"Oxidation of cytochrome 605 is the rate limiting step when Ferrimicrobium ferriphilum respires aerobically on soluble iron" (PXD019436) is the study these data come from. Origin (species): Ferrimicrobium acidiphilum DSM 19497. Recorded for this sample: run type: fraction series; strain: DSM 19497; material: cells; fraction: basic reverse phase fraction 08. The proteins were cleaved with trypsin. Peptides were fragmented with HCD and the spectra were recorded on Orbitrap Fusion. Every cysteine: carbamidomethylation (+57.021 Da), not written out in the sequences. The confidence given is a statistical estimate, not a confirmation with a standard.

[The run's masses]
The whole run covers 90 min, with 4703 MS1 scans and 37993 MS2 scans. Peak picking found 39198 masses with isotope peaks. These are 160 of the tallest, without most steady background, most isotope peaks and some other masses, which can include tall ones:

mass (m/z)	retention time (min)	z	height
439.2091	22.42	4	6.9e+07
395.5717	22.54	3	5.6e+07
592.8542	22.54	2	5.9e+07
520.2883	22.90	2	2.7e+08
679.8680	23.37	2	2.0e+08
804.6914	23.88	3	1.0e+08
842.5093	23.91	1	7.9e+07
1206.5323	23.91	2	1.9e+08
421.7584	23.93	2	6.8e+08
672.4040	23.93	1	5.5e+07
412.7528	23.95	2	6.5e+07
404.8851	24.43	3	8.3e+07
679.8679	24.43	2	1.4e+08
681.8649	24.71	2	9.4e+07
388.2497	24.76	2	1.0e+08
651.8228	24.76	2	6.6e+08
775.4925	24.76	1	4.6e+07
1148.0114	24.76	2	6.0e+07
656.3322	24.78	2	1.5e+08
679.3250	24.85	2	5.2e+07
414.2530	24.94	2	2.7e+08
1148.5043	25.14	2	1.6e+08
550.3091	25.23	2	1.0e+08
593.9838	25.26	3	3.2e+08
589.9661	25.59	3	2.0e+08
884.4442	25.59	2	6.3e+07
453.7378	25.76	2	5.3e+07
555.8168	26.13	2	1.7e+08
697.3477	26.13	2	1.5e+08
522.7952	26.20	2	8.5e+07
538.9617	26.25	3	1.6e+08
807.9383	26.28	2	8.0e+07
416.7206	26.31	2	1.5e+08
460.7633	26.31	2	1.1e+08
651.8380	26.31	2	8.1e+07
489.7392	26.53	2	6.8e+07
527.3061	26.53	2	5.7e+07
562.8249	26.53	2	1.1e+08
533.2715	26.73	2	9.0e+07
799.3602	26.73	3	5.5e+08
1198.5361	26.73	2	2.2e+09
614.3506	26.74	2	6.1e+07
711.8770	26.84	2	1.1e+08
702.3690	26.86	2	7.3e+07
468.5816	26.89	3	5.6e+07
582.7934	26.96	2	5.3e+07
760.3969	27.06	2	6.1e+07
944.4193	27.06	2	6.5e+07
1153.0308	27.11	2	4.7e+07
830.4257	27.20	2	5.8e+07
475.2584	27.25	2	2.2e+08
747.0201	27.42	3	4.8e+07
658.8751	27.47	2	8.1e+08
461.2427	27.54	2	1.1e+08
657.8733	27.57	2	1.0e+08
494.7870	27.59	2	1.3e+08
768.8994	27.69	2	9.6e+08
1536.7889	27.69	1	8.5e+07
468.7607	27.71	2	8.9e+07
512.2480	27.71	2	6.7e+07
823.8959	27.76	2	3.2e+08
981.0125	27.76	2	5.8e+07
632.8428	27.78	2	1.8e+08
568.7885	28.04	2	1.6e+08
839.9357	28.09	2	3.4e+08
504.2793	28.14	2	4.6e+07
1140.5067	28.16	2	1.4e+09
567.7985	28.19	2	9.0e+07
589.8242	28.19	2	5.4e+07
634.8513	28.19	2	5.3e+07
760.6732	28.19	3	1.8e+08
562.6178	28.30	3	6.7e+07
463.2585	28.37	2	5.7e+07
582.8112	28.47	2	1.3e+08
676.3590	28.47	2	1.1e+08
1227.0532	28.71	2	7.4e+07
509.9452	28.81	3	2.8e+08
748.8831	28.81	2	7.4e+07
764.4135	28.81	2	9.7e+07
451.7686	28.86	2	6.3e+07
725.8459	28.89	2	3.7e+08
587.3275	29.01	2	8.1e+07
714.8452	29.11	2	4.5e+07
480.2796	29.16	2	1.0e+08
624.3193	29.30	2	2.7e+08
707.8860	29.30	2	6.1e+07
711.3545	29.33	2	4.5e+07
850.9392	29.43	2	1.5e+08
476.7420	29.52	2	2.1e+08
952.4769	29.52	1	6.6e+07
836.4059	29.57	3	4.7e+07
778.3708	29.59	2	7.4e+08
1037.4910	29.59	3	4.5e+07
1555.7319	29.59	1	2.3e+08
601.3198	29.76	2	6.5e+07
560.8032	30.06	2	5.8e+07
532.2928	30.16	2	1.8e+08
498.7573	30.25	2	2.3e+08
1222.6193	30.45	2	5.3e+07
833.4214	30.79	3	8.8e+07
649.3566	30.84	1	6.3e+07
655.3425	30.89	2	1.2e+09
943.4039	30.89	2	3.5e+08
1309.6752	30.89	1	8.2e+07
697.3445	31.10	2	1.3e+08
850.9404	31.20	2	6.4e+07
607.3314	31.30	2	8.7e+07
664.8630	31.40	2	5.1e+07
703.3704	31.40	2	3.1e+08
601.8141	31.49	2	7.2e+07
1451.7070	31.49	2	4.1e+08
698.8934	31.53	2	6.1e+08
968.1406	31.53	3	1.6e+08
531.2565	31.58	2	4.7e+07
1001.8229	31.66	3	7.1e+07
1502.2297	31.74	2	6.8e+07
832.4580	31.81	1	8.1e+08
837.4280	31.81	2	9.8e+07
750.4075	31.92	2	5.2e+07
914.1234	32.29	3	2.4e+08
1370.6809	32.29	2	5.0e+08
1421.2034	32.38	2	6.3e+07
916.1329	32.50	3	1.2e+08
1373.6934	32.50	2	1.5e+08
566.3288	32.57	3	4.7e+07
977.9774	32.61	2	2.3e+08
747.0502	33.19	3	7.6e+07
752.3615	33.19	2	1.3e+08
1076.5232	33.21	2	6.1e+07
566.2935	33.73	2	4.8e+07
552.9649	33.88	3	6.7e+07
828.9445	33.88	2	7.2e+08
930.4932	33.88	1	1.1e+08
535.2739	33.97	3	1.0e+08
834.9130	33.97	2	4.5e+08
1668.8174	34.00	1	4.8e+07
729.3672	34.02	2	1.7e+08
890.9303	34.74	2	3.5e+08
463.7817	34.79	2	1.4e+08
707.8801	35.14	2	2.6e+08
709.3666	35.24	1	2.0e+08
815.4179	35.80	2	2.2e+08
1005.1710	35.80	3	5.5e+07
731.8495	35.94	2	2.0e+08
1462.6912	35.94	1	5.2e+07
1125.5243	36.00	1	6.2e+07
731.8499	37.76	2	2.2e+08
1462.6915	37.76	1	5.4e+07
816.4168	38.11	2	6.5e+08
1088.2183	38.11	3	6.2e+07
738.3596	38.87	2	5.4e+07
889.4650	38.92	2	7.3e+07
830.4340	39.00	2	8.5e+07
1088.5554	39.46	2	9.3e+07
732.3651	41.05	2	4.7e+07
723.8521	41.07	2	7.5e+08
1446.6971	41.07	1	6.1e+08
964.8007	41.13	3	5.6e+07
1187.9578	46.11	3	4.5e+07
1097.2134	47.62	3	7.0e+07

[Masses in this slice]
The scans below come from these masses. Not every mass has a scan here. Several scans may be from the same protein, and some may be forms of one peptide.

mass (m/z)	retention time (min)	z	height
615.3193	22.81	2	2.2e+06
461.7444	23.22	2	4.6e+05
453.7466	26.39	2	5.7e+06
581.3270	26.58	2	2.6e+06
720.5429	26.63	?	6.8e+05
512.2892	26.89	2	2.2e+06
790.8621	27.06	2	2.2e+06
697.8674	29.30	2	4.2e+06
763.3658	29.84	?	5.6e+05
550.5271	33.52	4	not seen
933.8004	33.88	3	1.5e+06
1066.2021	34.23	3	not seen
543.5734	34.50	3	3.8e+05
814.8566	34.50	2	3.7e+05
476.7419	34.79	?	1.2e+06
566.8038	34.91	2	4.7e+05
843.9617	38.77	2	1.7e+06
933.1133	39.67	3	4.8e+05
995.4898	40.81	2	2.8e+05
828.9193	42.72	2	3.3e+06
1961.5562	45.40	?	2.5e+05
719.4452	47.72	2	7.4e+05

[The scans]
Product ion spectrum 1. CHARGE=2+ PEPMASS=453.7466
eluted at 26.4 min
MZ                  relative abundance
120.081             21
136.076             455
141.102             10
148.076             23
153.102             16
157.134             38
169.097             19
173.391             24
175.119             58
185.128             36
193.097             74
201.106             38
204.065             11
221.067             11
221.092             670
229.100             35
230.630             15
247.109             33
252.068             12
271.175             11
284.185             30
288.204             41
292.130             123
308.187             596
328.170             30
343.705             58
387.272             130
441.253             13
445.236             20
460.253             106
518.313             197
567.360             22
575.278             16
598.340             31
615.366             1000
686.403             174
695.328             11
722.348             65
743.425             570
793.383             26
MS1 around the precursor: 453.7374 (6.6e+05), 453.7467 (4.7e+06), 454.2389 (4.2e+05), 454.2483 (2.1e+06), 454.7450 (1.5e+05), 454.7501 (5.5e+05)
Peak identities:
| m/z | ion |
|---|---|
| 175.12 | y(1) |
| 288.20 | y(2) |
| 387.27 | y(3) |
| 518.31 | y(4) |
| 615.37 | y(5) |
| 308.19 | y(5)^2 |
| 686.40 | y(6) |
| 343.71 | y(6)^2 |
| 743.43 | y(7) |
| 221.09 | b(2) |
| 292.13 | b(3) |
| 271.18 | y(2)-17 |
| 598.34 | y(5)-17 |
| 193.10 | a(2) |
| 445.24 | parent-17^2 |
| 141.10 | internal AP-28 |
| 169.10 | internal AP |
| 201.11 | internal PM-28 |
| 229.10 | internal PM |
| 328.17 | internal PMV |
| 441.25 | internal PMVI |
| 136.08 | Imm-Y |
Sequence: YGAPMVIR 0.99
Source protein: Pyruvate dehydrogenase E1 component subunit beta (pdhB, A0A0D8FUC0)
Likely interfering peptide: LAFDPTSR [z=2] - b(2) 185.13, y(4) 460.25, y(5) 575.28, y(6) 722.35, y(7) 793.38

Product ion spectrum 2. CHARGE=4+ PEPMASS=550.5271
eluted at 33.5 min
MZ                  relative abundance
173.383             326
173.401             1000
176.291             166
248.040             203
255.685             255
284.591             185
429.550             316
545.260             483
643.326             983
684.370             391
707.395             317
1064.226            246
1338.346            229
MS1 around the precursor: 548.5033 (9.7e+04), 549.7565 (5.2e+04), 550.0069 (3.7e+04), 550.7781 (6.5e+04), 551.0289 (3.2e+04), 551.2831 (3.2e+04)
Peak identities:
| m/z | ion |
|---|---|
| 545.26 | y(8)^2 |
| 643.33 | y(10)^2 |
| 684.37 | b(6) |
Sequence: LRDLGETEPVCFIDEIHR 0.60
Source protein: Replication-associated recombination protein A (rarA, A0A0D8FQA4), if the peptide is right

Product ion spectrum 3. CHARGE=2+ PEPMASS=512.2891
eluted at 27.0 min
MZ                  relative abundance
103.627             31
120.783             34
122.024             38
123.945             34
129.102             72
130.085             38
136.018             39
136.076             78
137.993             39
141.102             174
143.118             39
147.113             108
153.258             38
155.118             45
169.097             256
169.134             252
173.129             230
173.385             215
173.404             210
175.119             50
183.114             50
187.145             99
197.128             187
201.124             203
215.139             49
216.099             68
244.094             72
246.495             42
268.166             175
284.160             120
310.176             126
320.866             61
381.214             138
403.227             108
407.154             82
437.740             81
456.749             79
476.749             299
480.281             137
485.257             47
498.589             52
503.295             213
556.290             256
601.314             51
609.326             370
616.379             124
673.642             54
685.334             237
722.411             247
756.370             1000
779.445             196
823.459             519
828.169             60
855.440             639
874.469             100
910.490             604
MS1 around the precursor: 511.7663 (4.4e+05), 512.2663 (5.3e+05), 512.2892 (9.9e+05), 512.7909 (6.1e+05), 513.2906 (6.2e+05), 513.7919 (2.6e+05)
Peak identities:
| m/z | ion |
|---|---|
| 147.11 | y(1) |
| 310.18 | y(2) |
| 381.21 | y(3) |
| 480.28 | y(4) |
| 609.33 | y(5) |
| 722.41 | y(6) |
| 823.46 | y(7) |
| 910.49 | y(8) |
| 201.12 | b(2) |
| 129.10 | y(1)-18 |
| 130.09 | y(1)-17 |
| 403.23 | y(7)-18^2 |
| 183.11 | b(2)-18 |
| 284.16 | b(3)-18 |
| 173.13 | a(2) |
| 136.08 | Imm-Y |
Sequence: LSTLEVAYK 0.99
Source protein: Aerobic cobaltochelatase subunit CobN (cobN, A0A0D8FQX3)
Likely interfering peptide: APVAEAFYR [z=2] - b(2) 169.10, y(1) 175.12, b(3) 268.17, y(4) 556.29, y(5) 685.33, y(6) 756.37, y(7) 855.44

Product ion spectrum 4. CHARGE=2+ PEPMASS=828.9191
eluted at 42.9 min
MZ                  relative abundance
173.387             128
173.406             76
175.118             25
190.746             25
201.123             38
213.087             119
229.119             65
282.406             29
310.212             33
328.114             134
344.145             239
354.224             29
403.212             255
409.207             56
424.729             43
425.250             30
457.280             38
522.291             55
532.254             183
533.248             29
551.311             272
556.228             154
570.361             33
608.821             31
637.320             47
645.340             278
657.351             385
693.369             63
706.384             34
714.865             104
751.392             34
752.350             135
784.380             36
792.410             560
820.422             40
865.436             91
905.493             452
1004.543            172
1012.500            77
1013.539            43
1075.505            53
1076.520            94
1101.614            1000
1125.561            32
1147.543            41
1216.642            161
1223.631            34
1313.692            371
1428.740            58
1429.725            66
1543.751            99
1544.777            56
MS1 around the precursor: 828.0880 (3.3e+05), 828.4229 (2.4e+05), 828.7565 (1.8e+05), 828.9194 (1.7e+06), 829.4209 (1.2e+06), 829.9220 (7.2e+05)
Peak identities:
| m/z | ion |
|---|---|
| 175.12 | y(1) |
| 403.21 | y(3) |
| 532.25 | y(4) |
| 645.34 | y(5) |
| 792.41 | y(6) |
| 905.49 | y(7) |
| 1101.61 | y(9) |
| 551.31 | y(9)^2 |
| 1216.64 | y(10) |
| 608.82 | y(10)^2 |
| 1313.69 | y(11) |
| 657.35 | y(11)^2 |
| 1428.74 | y(12) |
| 714.87 | y(12)^2 |
| 1543.75 | y(13) |
| 229.12 | b(2) |
| 344.15 | b(3) |
| 556.23 | b(5) |
| 752.35 | b(7) |
| 865.44 | b(8) |
| 1012.50 | b(9) |
| 201.12 | a(2) |
| 213.09 | internal DP |
| 310.21 | internal PVL |
| 328.11 | internal DDP |
| 409.21 | internal PDPV |
| 457.28 | internal PVLF |
| 522.29 | internal PDPVL |
Sequence: IDDPDPVLFLEPMR 0.99
Source protein: Pyruvate dehydrogenase E1 component subunit beta (pdhB, A0A0D8FUC0)

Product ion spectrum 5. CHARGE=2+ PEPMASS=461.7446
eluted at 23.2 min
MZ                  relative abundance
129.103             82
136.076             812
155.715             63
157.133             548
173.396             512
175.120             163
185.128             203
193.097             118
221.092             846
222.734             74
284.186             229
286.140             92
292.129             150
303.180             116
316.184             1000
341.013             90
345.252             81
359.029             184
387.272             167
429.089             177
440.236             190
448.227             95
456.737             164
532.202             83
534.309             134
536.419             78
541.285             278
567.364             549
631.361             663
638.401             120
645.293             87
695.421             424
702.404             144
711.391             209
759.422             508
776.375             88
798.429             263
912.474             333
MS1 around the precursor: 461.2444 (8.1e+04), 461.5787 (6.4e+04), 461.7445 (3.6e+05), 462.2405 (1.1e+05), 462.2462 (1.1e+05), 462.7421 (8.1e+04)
Compared with scan 1, this peptide measures about 16.00 Da heavier. The peaks in common include that scan's b(2), b(3), y(1) and y(3). Shifted by that mass, divided by the ion's charge: scan 1's y(4) to 534.31, y(5) to 631.36, y(5)^2 to 316.18, y(6) to 702.40, y(7) to 759.42.
Peak identities:
| m/z | ion |
|---|---|
| 175.12 | y(1) |
| 387.27 | y(3) |
| 534.31 | y(4) |
| 631.36 | y(5) |
| 316.18 | y(5)^2 |
| 702.40 | y(6) |
| 759.42 | y(7) |
| 221.09 | b(2) |
| 292.13 | b(3) |
| 567.36 | y(5)-64 |
| 284.19 | y(5)-64^2 |
| 638.40 | y(6)-64 |
| 695.42 | y(7)-64 |
| 193.10 | a(2) |
| 136.08 | Imm-Y |
Sequence: YGAPM[Oxidation]VIR 0.99
Source protein: Pyruvate dehydrogenase E1 component subunit beta (pdhB, A0A0D8FUC0)

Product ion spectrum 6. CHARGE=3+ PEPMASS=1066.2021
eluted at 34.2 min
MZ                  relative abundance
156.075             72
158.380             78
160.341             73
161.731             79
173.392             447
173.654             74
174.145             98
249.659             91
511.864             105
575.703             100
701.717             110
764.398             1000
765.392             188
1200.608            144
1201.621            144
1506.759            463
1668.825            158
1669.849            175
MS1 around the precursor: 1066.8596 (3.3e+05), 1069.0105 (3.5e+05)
Peak identities: none made
Sequence: no reliable match

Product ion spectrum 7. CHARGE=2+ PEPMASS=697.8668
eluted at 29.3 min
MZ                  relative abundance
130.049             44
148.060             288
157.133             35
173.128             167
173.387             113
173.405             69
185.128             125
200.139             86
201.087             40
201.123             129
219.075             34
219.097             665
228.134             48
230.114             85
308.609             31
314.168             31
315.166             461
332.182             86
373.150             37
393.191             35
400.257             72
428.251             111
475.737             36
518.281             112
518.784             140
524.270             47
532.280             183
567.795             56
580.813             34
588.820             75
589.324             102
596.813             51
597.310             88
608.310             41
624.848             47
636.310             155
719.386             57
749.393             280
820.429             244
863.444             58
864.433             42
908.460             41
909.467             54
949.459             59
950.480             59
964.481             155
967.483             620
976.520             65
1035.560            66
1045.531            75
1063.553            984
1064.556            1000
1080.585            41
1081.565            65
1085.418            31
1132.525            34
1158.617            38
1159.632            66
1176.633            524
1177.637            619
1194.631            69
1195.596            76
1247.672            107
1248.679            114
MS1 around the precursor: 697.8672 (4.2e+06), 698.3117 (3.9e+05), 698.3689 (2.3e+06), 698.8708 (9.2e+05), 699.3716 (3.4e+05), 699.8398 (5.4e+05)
Peak identities:
| m/z | ion |
|---|---|
| 148.06 | y(1) |
| 219.10 | y(2) |
| 332.18 | y(3) |
| 967.48 | y(10) |
| 201.12 | b(2) |
| 315.17 | b(3) |
| 428.25 | b(4) |
| 719.39 | b(7) |
| 820.43 | b(8) |
| 964.48 | b(10) |
| 1063.55 | b(11) |
| 532.28 | b(11)^2 |
| 1176.63 | b(12) |
| 588.82 | b(12)^2 |
| 1247.67 | b(13) |
| 130.05 | y(1)-18 |
| 201.09 | y(2)-18 |
| 314.17 | y(3)-18 |
| 1045.53 | b(11)-18 |
| 1158.62 | b(12)-18 |
| 173.13 | a(2) |
| 400.26 | a(4) |
| 1035.56 | a(11) |
| 157.13 | internal IA-28 |
| 185.13 | internal IA |
| 200.14 | internal LN-28 |
| 228.13 | internal LN |
| 589.32 | b(12)^2+i |
| 1064.56 | b(11)+i |
| 1177.64 | b(12)+i |
| 1248.68 | b(13)+i |
Sequence: SLNLPGHTSGVIAE 0.99
Source protein: Uncharacterized protein (FEAC_13850, A0A0D8FUC5)

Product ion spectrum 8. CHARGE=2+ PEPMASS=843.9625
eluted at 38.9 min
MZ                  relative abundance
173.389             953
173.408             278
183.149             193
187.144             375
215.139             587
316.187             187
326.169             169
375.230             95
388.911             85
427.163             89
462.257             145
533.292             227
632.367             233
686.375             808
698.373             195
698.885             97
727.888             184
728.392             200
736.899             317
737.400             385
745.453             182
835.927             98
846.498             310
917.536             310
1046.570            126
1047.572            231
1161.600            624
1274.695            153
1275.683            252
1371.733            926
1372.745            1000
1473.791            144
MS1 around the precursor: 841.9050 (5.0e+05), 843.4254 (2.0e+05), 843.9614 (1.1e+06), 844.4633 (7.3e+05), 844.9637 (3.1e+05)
Peak identities:
| m/z | ion |
|---|---|
| 375.23 | y(3) |
| 462.26 | y(4) |
| 533.29 | y(5) |
| 632.37 | y(6) |
| 745.45 | y(7) |
| 846.50 | y(8) |
| 917.54 | y(9) |
| 1046.57 | y(10) |
| 1161.60 | y(11) |
| 1274.70 | y(12) |
| 1371.73 | y(13) |
| 686.38 | y(13)^2 |
| 736.90 | y(14)^2 |
| 215.14 | b(2) |
| 316.19 | b(3) |
| 727.89 | y(14)-18^2 |
| 728.39 | y(14)-17^2 |
| 187.14 | a(2) |
| 737.40 | y(14)^2+i |
| 1372.75 | y(13)+i |
Sequence: TLTPLDEATLVASVQ[Deamidated]K 0.98
Source protein: Pyruvate dehydrogenase E1 component subunit beta (pdhB, A0A0D8FUC0)

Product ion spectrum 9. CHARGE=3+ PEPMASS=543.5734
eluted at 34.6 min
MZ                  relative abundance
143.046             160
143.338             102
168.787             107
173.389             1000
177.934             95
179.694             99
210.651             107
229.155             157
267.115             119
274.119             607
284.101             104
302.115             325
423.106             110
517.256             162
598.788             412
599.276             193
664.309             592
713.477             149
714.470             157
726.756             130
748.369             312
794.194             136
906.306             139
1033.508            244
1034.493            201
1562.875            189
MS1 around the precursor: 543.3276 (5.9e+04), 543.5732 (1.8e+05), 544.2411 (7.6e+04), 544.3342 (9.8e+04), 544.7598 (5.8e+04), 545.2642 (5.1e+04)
Peak identities:
| m/z | ion |
|---|---|
| 748.37 | y(6) |
| 1033.51 | y(9) |
| 517.26 | y(9)^2 |
| 598.79 | y(10)^2 |
| 664.31 | y(11)^2 |
| 302.12 | b(2) |
| 229.16 | y(2)-17 |
| 274.12 | a(2) |
Sequence: DWMYDAVHDSYVK 0.90
Source protein: Aerobic cobaltochelatase subunit CobN (cobN, A0A0D8FQX3)

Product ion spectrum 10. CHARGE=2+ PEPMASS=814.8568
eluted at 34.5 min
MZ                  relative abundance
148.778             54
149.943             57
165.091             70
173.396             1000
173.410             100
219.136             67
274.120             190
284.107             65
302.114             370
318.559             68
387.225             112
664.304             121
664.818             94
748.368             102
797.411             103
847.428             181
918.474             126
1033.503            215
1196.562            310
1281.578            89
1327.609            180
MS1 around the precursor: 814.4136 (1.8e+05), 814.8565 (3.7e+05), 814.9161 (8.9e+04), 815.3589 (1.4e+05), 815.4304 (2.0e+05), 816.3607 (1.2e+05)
Same neutral mass as scan 9, at another charge and at about the same time. Shared peaks include that scan's b(2), y(6), y(9) and y(11)^2.
Peak identities:
| m/z | ion |
|---|---|
| 748.37 | y(6) |
| 847.43 | y(7) |
| 918.47 | y(8) |
| 1033.50 | y(9) |
| 1196.56 | y(10) |
| 1327.61 | y(11) |
| 664.30 | y(11)^2 |
| 302.11 | b(2) |
| 284.11 | b(2)-18 |
| 274.12 | a(2) |
Sequence: DWMYDAVHDSYVK 0.99
Source protein: Aerobic cobaltochelatase subunit CobN (cobN, A0A0D8FQX3)

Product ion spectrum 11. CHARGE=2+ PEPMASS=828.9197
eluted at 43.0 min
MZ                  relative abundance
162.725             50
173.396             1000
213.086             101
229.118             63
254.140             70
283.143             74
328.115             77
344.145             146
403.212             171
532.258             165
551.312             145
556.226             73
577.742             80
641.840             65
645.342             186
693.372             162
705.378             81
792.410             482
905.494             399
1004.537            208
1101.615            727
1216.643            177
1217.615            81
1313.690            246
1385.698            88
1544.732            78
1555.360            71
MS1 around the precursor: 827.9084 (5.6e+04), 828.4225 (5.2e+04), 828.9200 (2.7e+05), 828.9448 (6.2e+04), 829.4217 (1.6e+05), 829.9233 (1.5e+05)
Same precursor as scan 4 and at about the same time. Recurring here: that scan's y(4), y(5), y(6), y(7), y(9), y(9)^2, y(10) and y(11).
Peak identities:
| m/z | ion |
|---|---|
| 403.21 | y(3) |
| 532.26 | y(4) |
| 645.34 | y(5) |
| 792.41 | y(6) |
| 905.49 | y(7) |
| 1101.62 | y(9) |
| 551.31 | y(9)^2 |
| 1216.64 | y(10) |
| 1313.69 | y(11) |
| 229.12 | b(2) |
| 344.15 | b(3) |
| 556.23 | b(5) |
| 213.09 | internal DP |
| 328.12 | internal DDP |
Sequence: IDDPDPVLFLEPMR 0.99
Source protein: Pyruvate dehydrogenase E1 component subunit beta (pdhB, A0A0D8FUC0)

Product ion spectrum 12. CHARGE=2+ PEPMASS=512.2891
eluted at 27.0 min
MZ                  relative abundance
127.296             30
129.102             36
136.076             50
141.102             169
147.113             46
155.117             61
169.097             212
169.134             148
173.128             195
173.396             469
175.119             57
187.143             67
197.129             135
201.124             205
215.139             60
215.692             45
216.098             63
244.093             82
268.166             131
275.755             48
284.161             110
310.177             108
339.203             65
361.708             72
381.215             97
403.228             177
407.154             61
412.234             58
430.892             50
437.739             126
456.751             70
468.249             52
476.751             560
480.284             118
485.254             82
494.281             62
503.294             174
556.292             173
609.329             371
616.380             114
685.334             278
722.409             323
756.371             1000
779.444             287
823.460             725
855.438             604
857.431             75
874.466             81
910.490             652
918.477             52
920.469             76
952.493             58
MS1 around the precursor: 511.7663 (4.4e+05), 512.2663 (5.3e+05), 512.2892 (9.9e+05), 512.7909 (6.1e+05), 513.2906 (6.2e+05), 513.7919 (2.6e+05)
Same precursor as scan 3 and at about the same time. Recurring here: that scan's y(1), y(2), y(3), y(4), y(5), y(6), y(7) and y(8).
Peak identities:
| m/z | ion |
|---|---|
| 147.11 | y(1) |
| 310.18 | y(2) |
| 381.22 | y(3) |
| 480.28 | y(4) |
| 609.33 | y(5) |
| 722.41 | y(6) |
| 361.71 | y(6)^2 |
| 823.46 | y(7) |
| 412.23 | y(7)^2 |
| 910.49 | y(8) |
| 201.12 | b(2) |
| 129.10 | y(1)-18 |
| 403.23 | y(7)-18^2 |
| 284.16 | b(3)-18 |
| 173.13 | a(2) |
| 136.08 | Imm-Y |
Sequence: LSTLEVAYK 0.99
Source protein: Aerobic cobaltochelatase subunit CobN (cobN, A0A0D8FQX3)
Likely interfering peptide: APVAEAFYR [z=2] - b(2) 169.10, y(1) 175.12, b(3) 268.17, b(4) 339.20, b(5) 468.25, y(3) 485.25, y(4) 556.29, y(5) 685.33, y(6) 756.37, y(7) 855.44, y(8) 952.49

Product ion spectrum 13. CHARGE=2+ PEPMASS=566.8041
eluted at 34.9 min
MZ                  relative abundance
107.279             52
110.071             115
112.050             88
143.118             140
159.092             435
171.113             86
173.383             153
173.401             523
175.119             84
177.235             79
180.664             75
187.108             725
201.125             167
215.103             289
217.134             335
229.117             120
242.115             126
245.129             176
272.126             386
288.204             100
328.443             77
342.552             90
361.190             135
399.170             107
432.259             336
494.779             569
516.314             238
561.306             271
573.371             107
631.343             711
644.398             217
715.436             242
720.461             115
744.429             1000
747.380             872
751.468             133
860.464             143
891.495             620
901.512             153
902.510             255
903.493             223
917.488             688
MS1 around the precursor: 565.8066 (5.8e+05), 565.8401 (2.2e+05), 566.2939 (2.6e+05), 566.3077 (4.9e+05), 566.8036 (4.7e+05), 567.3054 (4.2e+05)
Peak identities:
| m/z | ion |
|---|---|
| 175.12 | y(1) |
| 288.20 | y(2) |
| 516.31 | y(4) |
| 631.34 | y(5) |
| 744.43 | y(6) |
| 891.50 | y(7) |
| 494.78 | y(8)^2 |
| 242.12 | b(3) |
Sequence: SGPFLDVELR 0.99
Source protein: tRNA pseudouridine synthase B (truB, A0A0D8FVW6)

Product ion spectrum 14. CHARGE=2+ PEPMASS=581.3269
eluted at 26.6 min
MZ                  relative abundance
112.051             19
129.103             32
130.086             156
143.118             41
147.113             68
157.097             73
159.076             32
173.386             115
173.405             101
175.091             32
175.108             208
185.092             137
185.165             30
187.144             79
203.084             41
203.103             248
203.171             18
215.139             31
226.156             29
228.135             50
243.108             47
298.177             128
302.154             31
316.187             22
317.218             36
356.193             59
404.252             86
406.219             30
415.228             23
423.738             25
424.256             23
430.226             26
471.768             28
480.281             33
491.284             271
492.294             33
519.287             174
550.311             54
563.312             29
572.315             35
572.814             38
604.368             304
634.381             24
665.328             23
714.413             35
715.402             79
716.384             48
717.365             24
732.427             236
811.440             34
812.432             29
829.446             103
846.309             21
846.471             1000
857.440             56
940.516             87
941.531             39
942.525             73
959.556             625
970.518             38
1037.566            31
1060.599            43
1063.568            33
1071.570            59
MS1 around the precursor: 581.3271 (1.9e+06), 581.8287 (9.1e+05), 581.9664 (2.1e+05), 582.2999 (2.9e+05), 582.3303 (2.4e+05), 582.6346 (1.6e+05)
Peak identities:
| m/z | ion |
|---|---|
| 846.47 | y(8) |
| 423.74 | y(8)^2 |
| 959.56 | y(9) |
| 480.28 | y(9)^2 |
| 1060.60 | y(10) |
| 203.10 | b(2) |
| 316.19 | b(3) |
| 829.45 | y(8)-17 |
| 415.23 | y(8)-17^2 |
| 942.53 | y(9)-17 |
| 471.77 | y(9)-17^2 |
| 185.09 | b(2)-18 |
| 298.18 | b(3)-18 |
| 175.11 | a(2) |
| 572.81 | parent-17^2 |
| 187.14 | internal TI-28 |
| 215.14 | internal TI |
Sequence: TTIGSLLATER 0.90
Source protein: Replication-associated recombination protein A (rarA, A0A0D8FQA4)

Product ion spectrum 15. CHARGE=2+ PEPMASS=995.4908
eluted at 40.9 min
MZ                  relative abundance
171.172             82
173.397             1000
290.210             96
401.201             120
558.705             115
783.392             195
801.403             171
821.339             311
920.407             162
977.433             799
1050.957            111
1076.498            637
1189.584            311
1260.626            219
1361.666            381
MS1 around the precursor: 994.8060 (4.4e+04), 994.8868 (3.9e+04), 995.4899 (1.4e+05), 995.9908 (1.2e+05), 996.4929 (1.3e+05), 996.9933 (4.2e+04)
Peak identities:
| m/z | ion |
|---|---|
| 821.34 | y(9) |
| 920.41 | y(10) |
| 977.43 | y(11) |
| 1076.50 | y(12) |
| 1189.58 | y(13) |
| 1260.63 | y(14) |
| 1361.67 | y(15) |
| 401.20 | b(4) |
| 801.40 | b(8) |
| 783.39 | b(8)-18 |
Sequence: TIADEVTAIVGVADN[Deamidated]GGSSGR 0.75
Source protein: Gluconeogenesis factor (FEAC_13550, A0A0D8FUA0), if the peptide is right

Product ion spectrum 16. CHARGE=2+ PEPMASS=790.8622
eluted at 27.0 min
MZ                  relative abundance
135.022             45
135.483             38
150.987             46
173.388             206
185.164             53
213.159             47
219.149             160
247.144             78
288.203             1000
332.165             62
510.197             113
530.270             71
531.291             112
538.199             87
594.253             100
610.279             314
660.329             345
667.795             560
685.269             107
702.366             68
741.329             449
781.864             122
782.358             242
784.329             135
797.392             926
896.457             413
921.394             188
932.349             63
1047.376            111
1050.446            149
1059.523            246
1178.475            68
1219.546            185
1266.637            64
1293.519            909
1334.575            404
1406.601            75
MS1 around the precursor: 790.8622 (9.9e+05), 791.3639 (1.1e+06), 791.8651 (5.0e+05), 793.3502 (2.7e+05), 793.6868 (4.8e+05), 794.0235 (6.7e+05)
Peak identities:
| m/z | ion |
|---|---|
| 288.20 | y(2) |
| 531.29 | y(4) |
| 660.33 | y(5) |
| 797.39 | y(6) |
| 896.46 | y(7) |
| 1059.52 | y(8) |
| 530.27 | y(8)^2 |
| 1219.55 | y(9) |
| 610.28 | y(9)^2 |
| 1334.58 | y(10) |
| 667.80 | y(10)^2 |
| 741.33 | y(11)^2 |
| 247.14 | b(2) |
| 685.27 | b(5) |
| 784.33 | b(6) |
| 921.39 | b(7) |
| 1050.45 | b(8) |
| 1178.48 | b(9) |
| 1293.52 | b(10) |
| 1406.60 | b(11) |
| 219.15 | a(2) |
| 781.86 | parent-18^2 |
| 782.36 | parent-17^2 |
| 510.20 | internal HEQD |
| 538.20 | internal DCYV |
Sequence: VFDCYVHEQDLR 0.99
Source protein: Uncharacterized protein (FEAC_13850, A0A0D8FUC5)

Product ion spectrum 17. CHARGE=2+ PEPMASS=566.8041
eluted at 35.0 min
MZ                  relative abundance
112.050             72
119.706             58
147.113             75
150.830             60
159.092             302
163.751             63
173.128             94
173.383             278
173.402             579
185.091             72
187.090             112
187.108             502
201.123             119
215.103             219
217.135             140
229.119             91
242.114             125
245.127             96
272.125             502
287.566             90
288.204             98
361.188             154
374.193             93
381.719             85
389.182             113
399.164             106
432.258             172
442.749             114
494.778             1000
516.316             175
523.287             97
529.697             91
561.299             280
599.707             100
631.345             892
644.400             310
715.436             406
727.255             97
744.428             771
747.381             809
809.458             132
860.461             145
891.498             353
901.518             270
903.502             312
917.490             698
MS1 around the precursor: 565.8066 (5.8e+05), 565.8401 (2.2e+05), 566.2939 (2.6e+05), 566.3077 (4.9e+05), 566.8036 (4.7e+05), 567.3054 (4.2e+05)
Same precursor as scan 13 and at about the same time. Shared peaks include scan 13's b(3), y(2), y(4), y(5), y(6), y(7) and y(8)^2.
Peak identities:
| m/z | ion |
|---|---|
| 288.20 | y(2) |
| 516.32 | y(4) |
| 631.35 | y(5) |
| 744.43 | y(6) |
| 891.50 | y(7) |
| 494.78 | y(8)^2 |
| 523.29 | y(9)^2 |
| 242.11 | b(3) |
| 389.18 | b(4) |
| 361.19 | a(4) |
Sequence: SGPFLDVELR 0.99
Source protein: tRNA pseudouridine synthase B (truB, A0A0D8FVW6)

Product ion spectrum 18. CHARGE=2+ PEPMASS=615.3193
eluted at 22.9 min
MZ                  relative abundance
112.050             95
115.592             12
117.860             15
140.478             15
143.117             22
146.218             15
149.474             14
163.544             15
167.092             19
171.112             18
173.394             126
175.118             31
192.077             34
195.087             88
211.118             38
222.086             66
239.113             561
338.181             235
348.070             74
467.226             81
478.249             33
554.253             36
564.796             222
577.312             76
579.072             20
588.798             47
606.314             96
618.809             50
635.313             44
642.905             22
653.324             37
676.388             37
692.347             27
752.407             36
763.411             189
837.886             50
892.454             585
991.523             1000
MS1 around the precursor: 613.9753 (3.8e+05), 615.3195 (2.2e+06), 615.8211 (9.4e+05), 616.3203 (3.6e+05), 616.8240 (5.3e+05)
Peak identities:
| m/z | ion |
|---|---|
| 175.12 | y(1) |
| 478.25 | y(4) |
| 577.31 | y(5) |
| 676.39 | y(6) |
| 763.41 | y(7) |
| 892.45 | y(8) |
| 991.52 | y(9) |
| 564.80 | y(10)^2 |
| 239.11 | b(2) |
| 338.18 | b(3) |
| 467.23 | b(4) |
| 554.25 | b(5) |
| 653.32 | b(6) |
| 635.31 | b(6)-18 |
| 211.12 | a(2) |
| 606.31 | parent-18^2 |
Sequence: THVESVVTAMR 0.99
Source protein: DUF2510 domain-containing protein (FEAC_18830, A0A0D8FTW9)

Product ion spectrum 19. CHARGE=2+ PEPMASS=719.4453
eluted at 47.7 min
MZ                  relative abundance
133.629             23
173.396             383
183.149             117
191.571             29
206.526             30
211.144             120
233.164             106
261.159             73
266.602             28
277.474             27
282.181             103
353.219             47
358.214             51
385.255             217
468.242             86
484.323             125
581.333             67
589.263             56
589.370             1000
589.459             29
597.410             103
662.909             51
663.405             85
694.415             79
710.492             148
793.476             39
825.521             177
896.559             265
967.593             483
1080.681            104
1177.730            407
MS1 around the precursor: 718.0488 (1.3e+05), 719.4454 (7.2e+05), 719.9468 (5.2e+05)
Peak identities:
| m/z | ion |
|---|---|
| 385.26 | y(3) |
| 484.32 | y(4) |
| 597.41 | y(5) |
| 710.49 | y(6) |
| 825.52 | y(7) |
| 896.56 | y(8) |
| 967.59 | y(9) |
| 1080.68 | y(10) |
| 1177.73 | y(11) |
| 589.37 | y(11)^2 |
| 662.91 | y(12)^2 |
| 261.16 | b(2) |
| 358.21 | b(3) |
| 233.16 | a(2) |
| 183.15 | internal PL-28 |
| 211.14 | internal PL |
| 282.18 | internal PLA |
| 353.22 | internal PLAA |
| 468.24 | internal PLAAD |
| 581.33 | internal PLAADL |
Sequence: LFPLAADLLVPIR 0.99
Source protein: SIR2-like domain-containing protein (FEAC_25660, A0A0D8FS11)

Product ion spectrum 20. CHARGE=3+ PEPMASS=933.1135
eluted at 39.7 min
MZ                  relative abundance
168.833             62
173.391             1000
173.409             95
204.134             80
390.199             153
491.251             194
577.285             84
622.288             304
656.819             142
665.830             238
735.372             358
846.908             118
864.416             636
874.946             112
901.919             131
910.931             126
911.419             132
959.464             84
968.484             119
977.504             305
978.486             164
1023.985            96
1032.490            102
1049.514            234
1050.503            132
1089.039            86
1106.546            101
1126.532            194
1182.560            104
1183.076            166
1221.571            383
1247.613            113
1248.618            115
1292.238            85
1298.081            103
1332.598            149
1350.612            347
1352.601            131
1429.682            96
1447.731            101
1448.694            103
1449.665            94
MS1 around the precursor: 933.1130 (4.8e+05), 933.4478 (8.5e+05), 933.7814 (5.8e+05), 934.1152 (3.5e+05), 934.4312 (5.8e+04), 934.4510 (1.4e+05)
Peak identities:
| m/z | ion |
|---|---|
| 204.13 | y(2) |
| 390.20 | y(4) |
| 491.25 | y(5) |
| 622.29 | y(6) |
| 735.37 | y(7) |
| 864.42 | y(8) |
| 977.50 | y(9) |
| 1106.55 | y(10) |
| 1221.57 | y(11) |
| 1350.61 | y(12) |
| 1449.67 | y(13) |
| 1182.56 | y(21)^2 |
| 1049.51 | b(9) |
| 1247.61 | b(11) |
| 1447.73 | b(13) |
| 910.93 | b(16)^2 |
| 1332.60 | y(12)-18 |
| 1032.49 | b(9)-17 |
| 665.83 | b(12)-18^2 |
| 901.92 | b(16)-18^2 |
| 1248.62 | b(11)+i |
Sequence: FGTQITTHYPTTVEDEIEIMTGEGK 0.99
Source protein: Magnesium-chelatase 38 kDa subunit (bchI1, A0A0D8FSZ9)

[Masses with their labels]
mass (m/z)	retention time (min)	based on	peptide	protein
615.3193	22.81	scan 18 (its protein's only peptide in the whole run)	THVESVVTAMR	DUF2510 domain-containing protein (A0A0D8FTW9) (rests on one peptide)
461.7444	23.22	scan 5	YGAPM[Oxidation]VIR	pdhB
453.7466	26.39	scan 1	YGAPMVIR	pdhB
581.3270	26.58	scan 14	TTIGSLLATER	rarA
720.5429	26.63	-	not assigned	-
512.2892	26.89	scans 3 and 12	LSTLEVAYK	cobN
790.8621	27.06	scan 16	VFDCYVHEQDLR	Uncharacterized protein (A0A0D8FUC5)
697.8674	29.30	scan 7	SLNLPGHTSGVIAE	Uncharacterized protein (A0A0D8FUC5)
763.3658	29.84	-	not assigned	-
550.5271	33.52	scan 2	LRDLGETEPVCFIDEIHR (uncertain)	rarA, if the peptide is right
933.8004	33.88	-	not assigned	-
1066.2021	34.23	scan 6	not assigned	-
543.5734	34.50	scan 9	DWMYDAVHDSYVK	cobN
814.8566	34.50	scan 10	DWMYDAVHDSYVK	cobN
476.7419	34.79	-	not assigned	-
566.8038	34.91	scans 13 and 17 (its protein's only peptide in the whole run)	SGPFLDVELR	truB (rests on one peptide)
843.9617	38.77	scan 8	TLTPLDEATLVASVQ[Deamidated]K	pdhB
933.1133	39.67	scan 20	FGTQITTHYPTTVEDEIEIMTGEGK	bchI1
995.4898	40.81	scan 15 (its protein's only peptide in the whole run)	TIADEVTAIVGVADN[Deamidated]GGSSGR (uncertain)	Gluconeogenesis factor (A0A0D8FUA0), if the peptide is right (rests on one peptide)
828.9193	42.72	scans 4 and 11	IDDPDPVLFLEPMR	pdhB
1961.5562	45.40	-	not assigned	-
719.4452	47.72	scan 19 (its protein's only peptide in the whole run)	LFPLAADLLVPIR	SIR2-like domain-containing protein (A0A0D8FS11) (rests on one peptide)

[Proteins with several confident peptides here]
- Scans 1, 4, 5, 8 and 11: 3 peptides of Pyruvate dehydrogenase E1 component subunit beta (pdhB, A0A0D8FUC0). These scans cover residues 109-116, 162-175 and 239-254 of its 326 residues.
- Scans 3, 9, 10 and 12: 2 peptides of Aerobic cobaltochelatase subunit CobN (cobN, A0A0D8FQX3). These scans cover residues 999-1007 and 1110-1122 of its 1180 residues.
- Scans 7 and 16: 2 peptides of Uncharacterized protein (FEAC_13850, A0A0D8FUC5). These scans cover residues 135-146 and 148-161 of its 264 residues.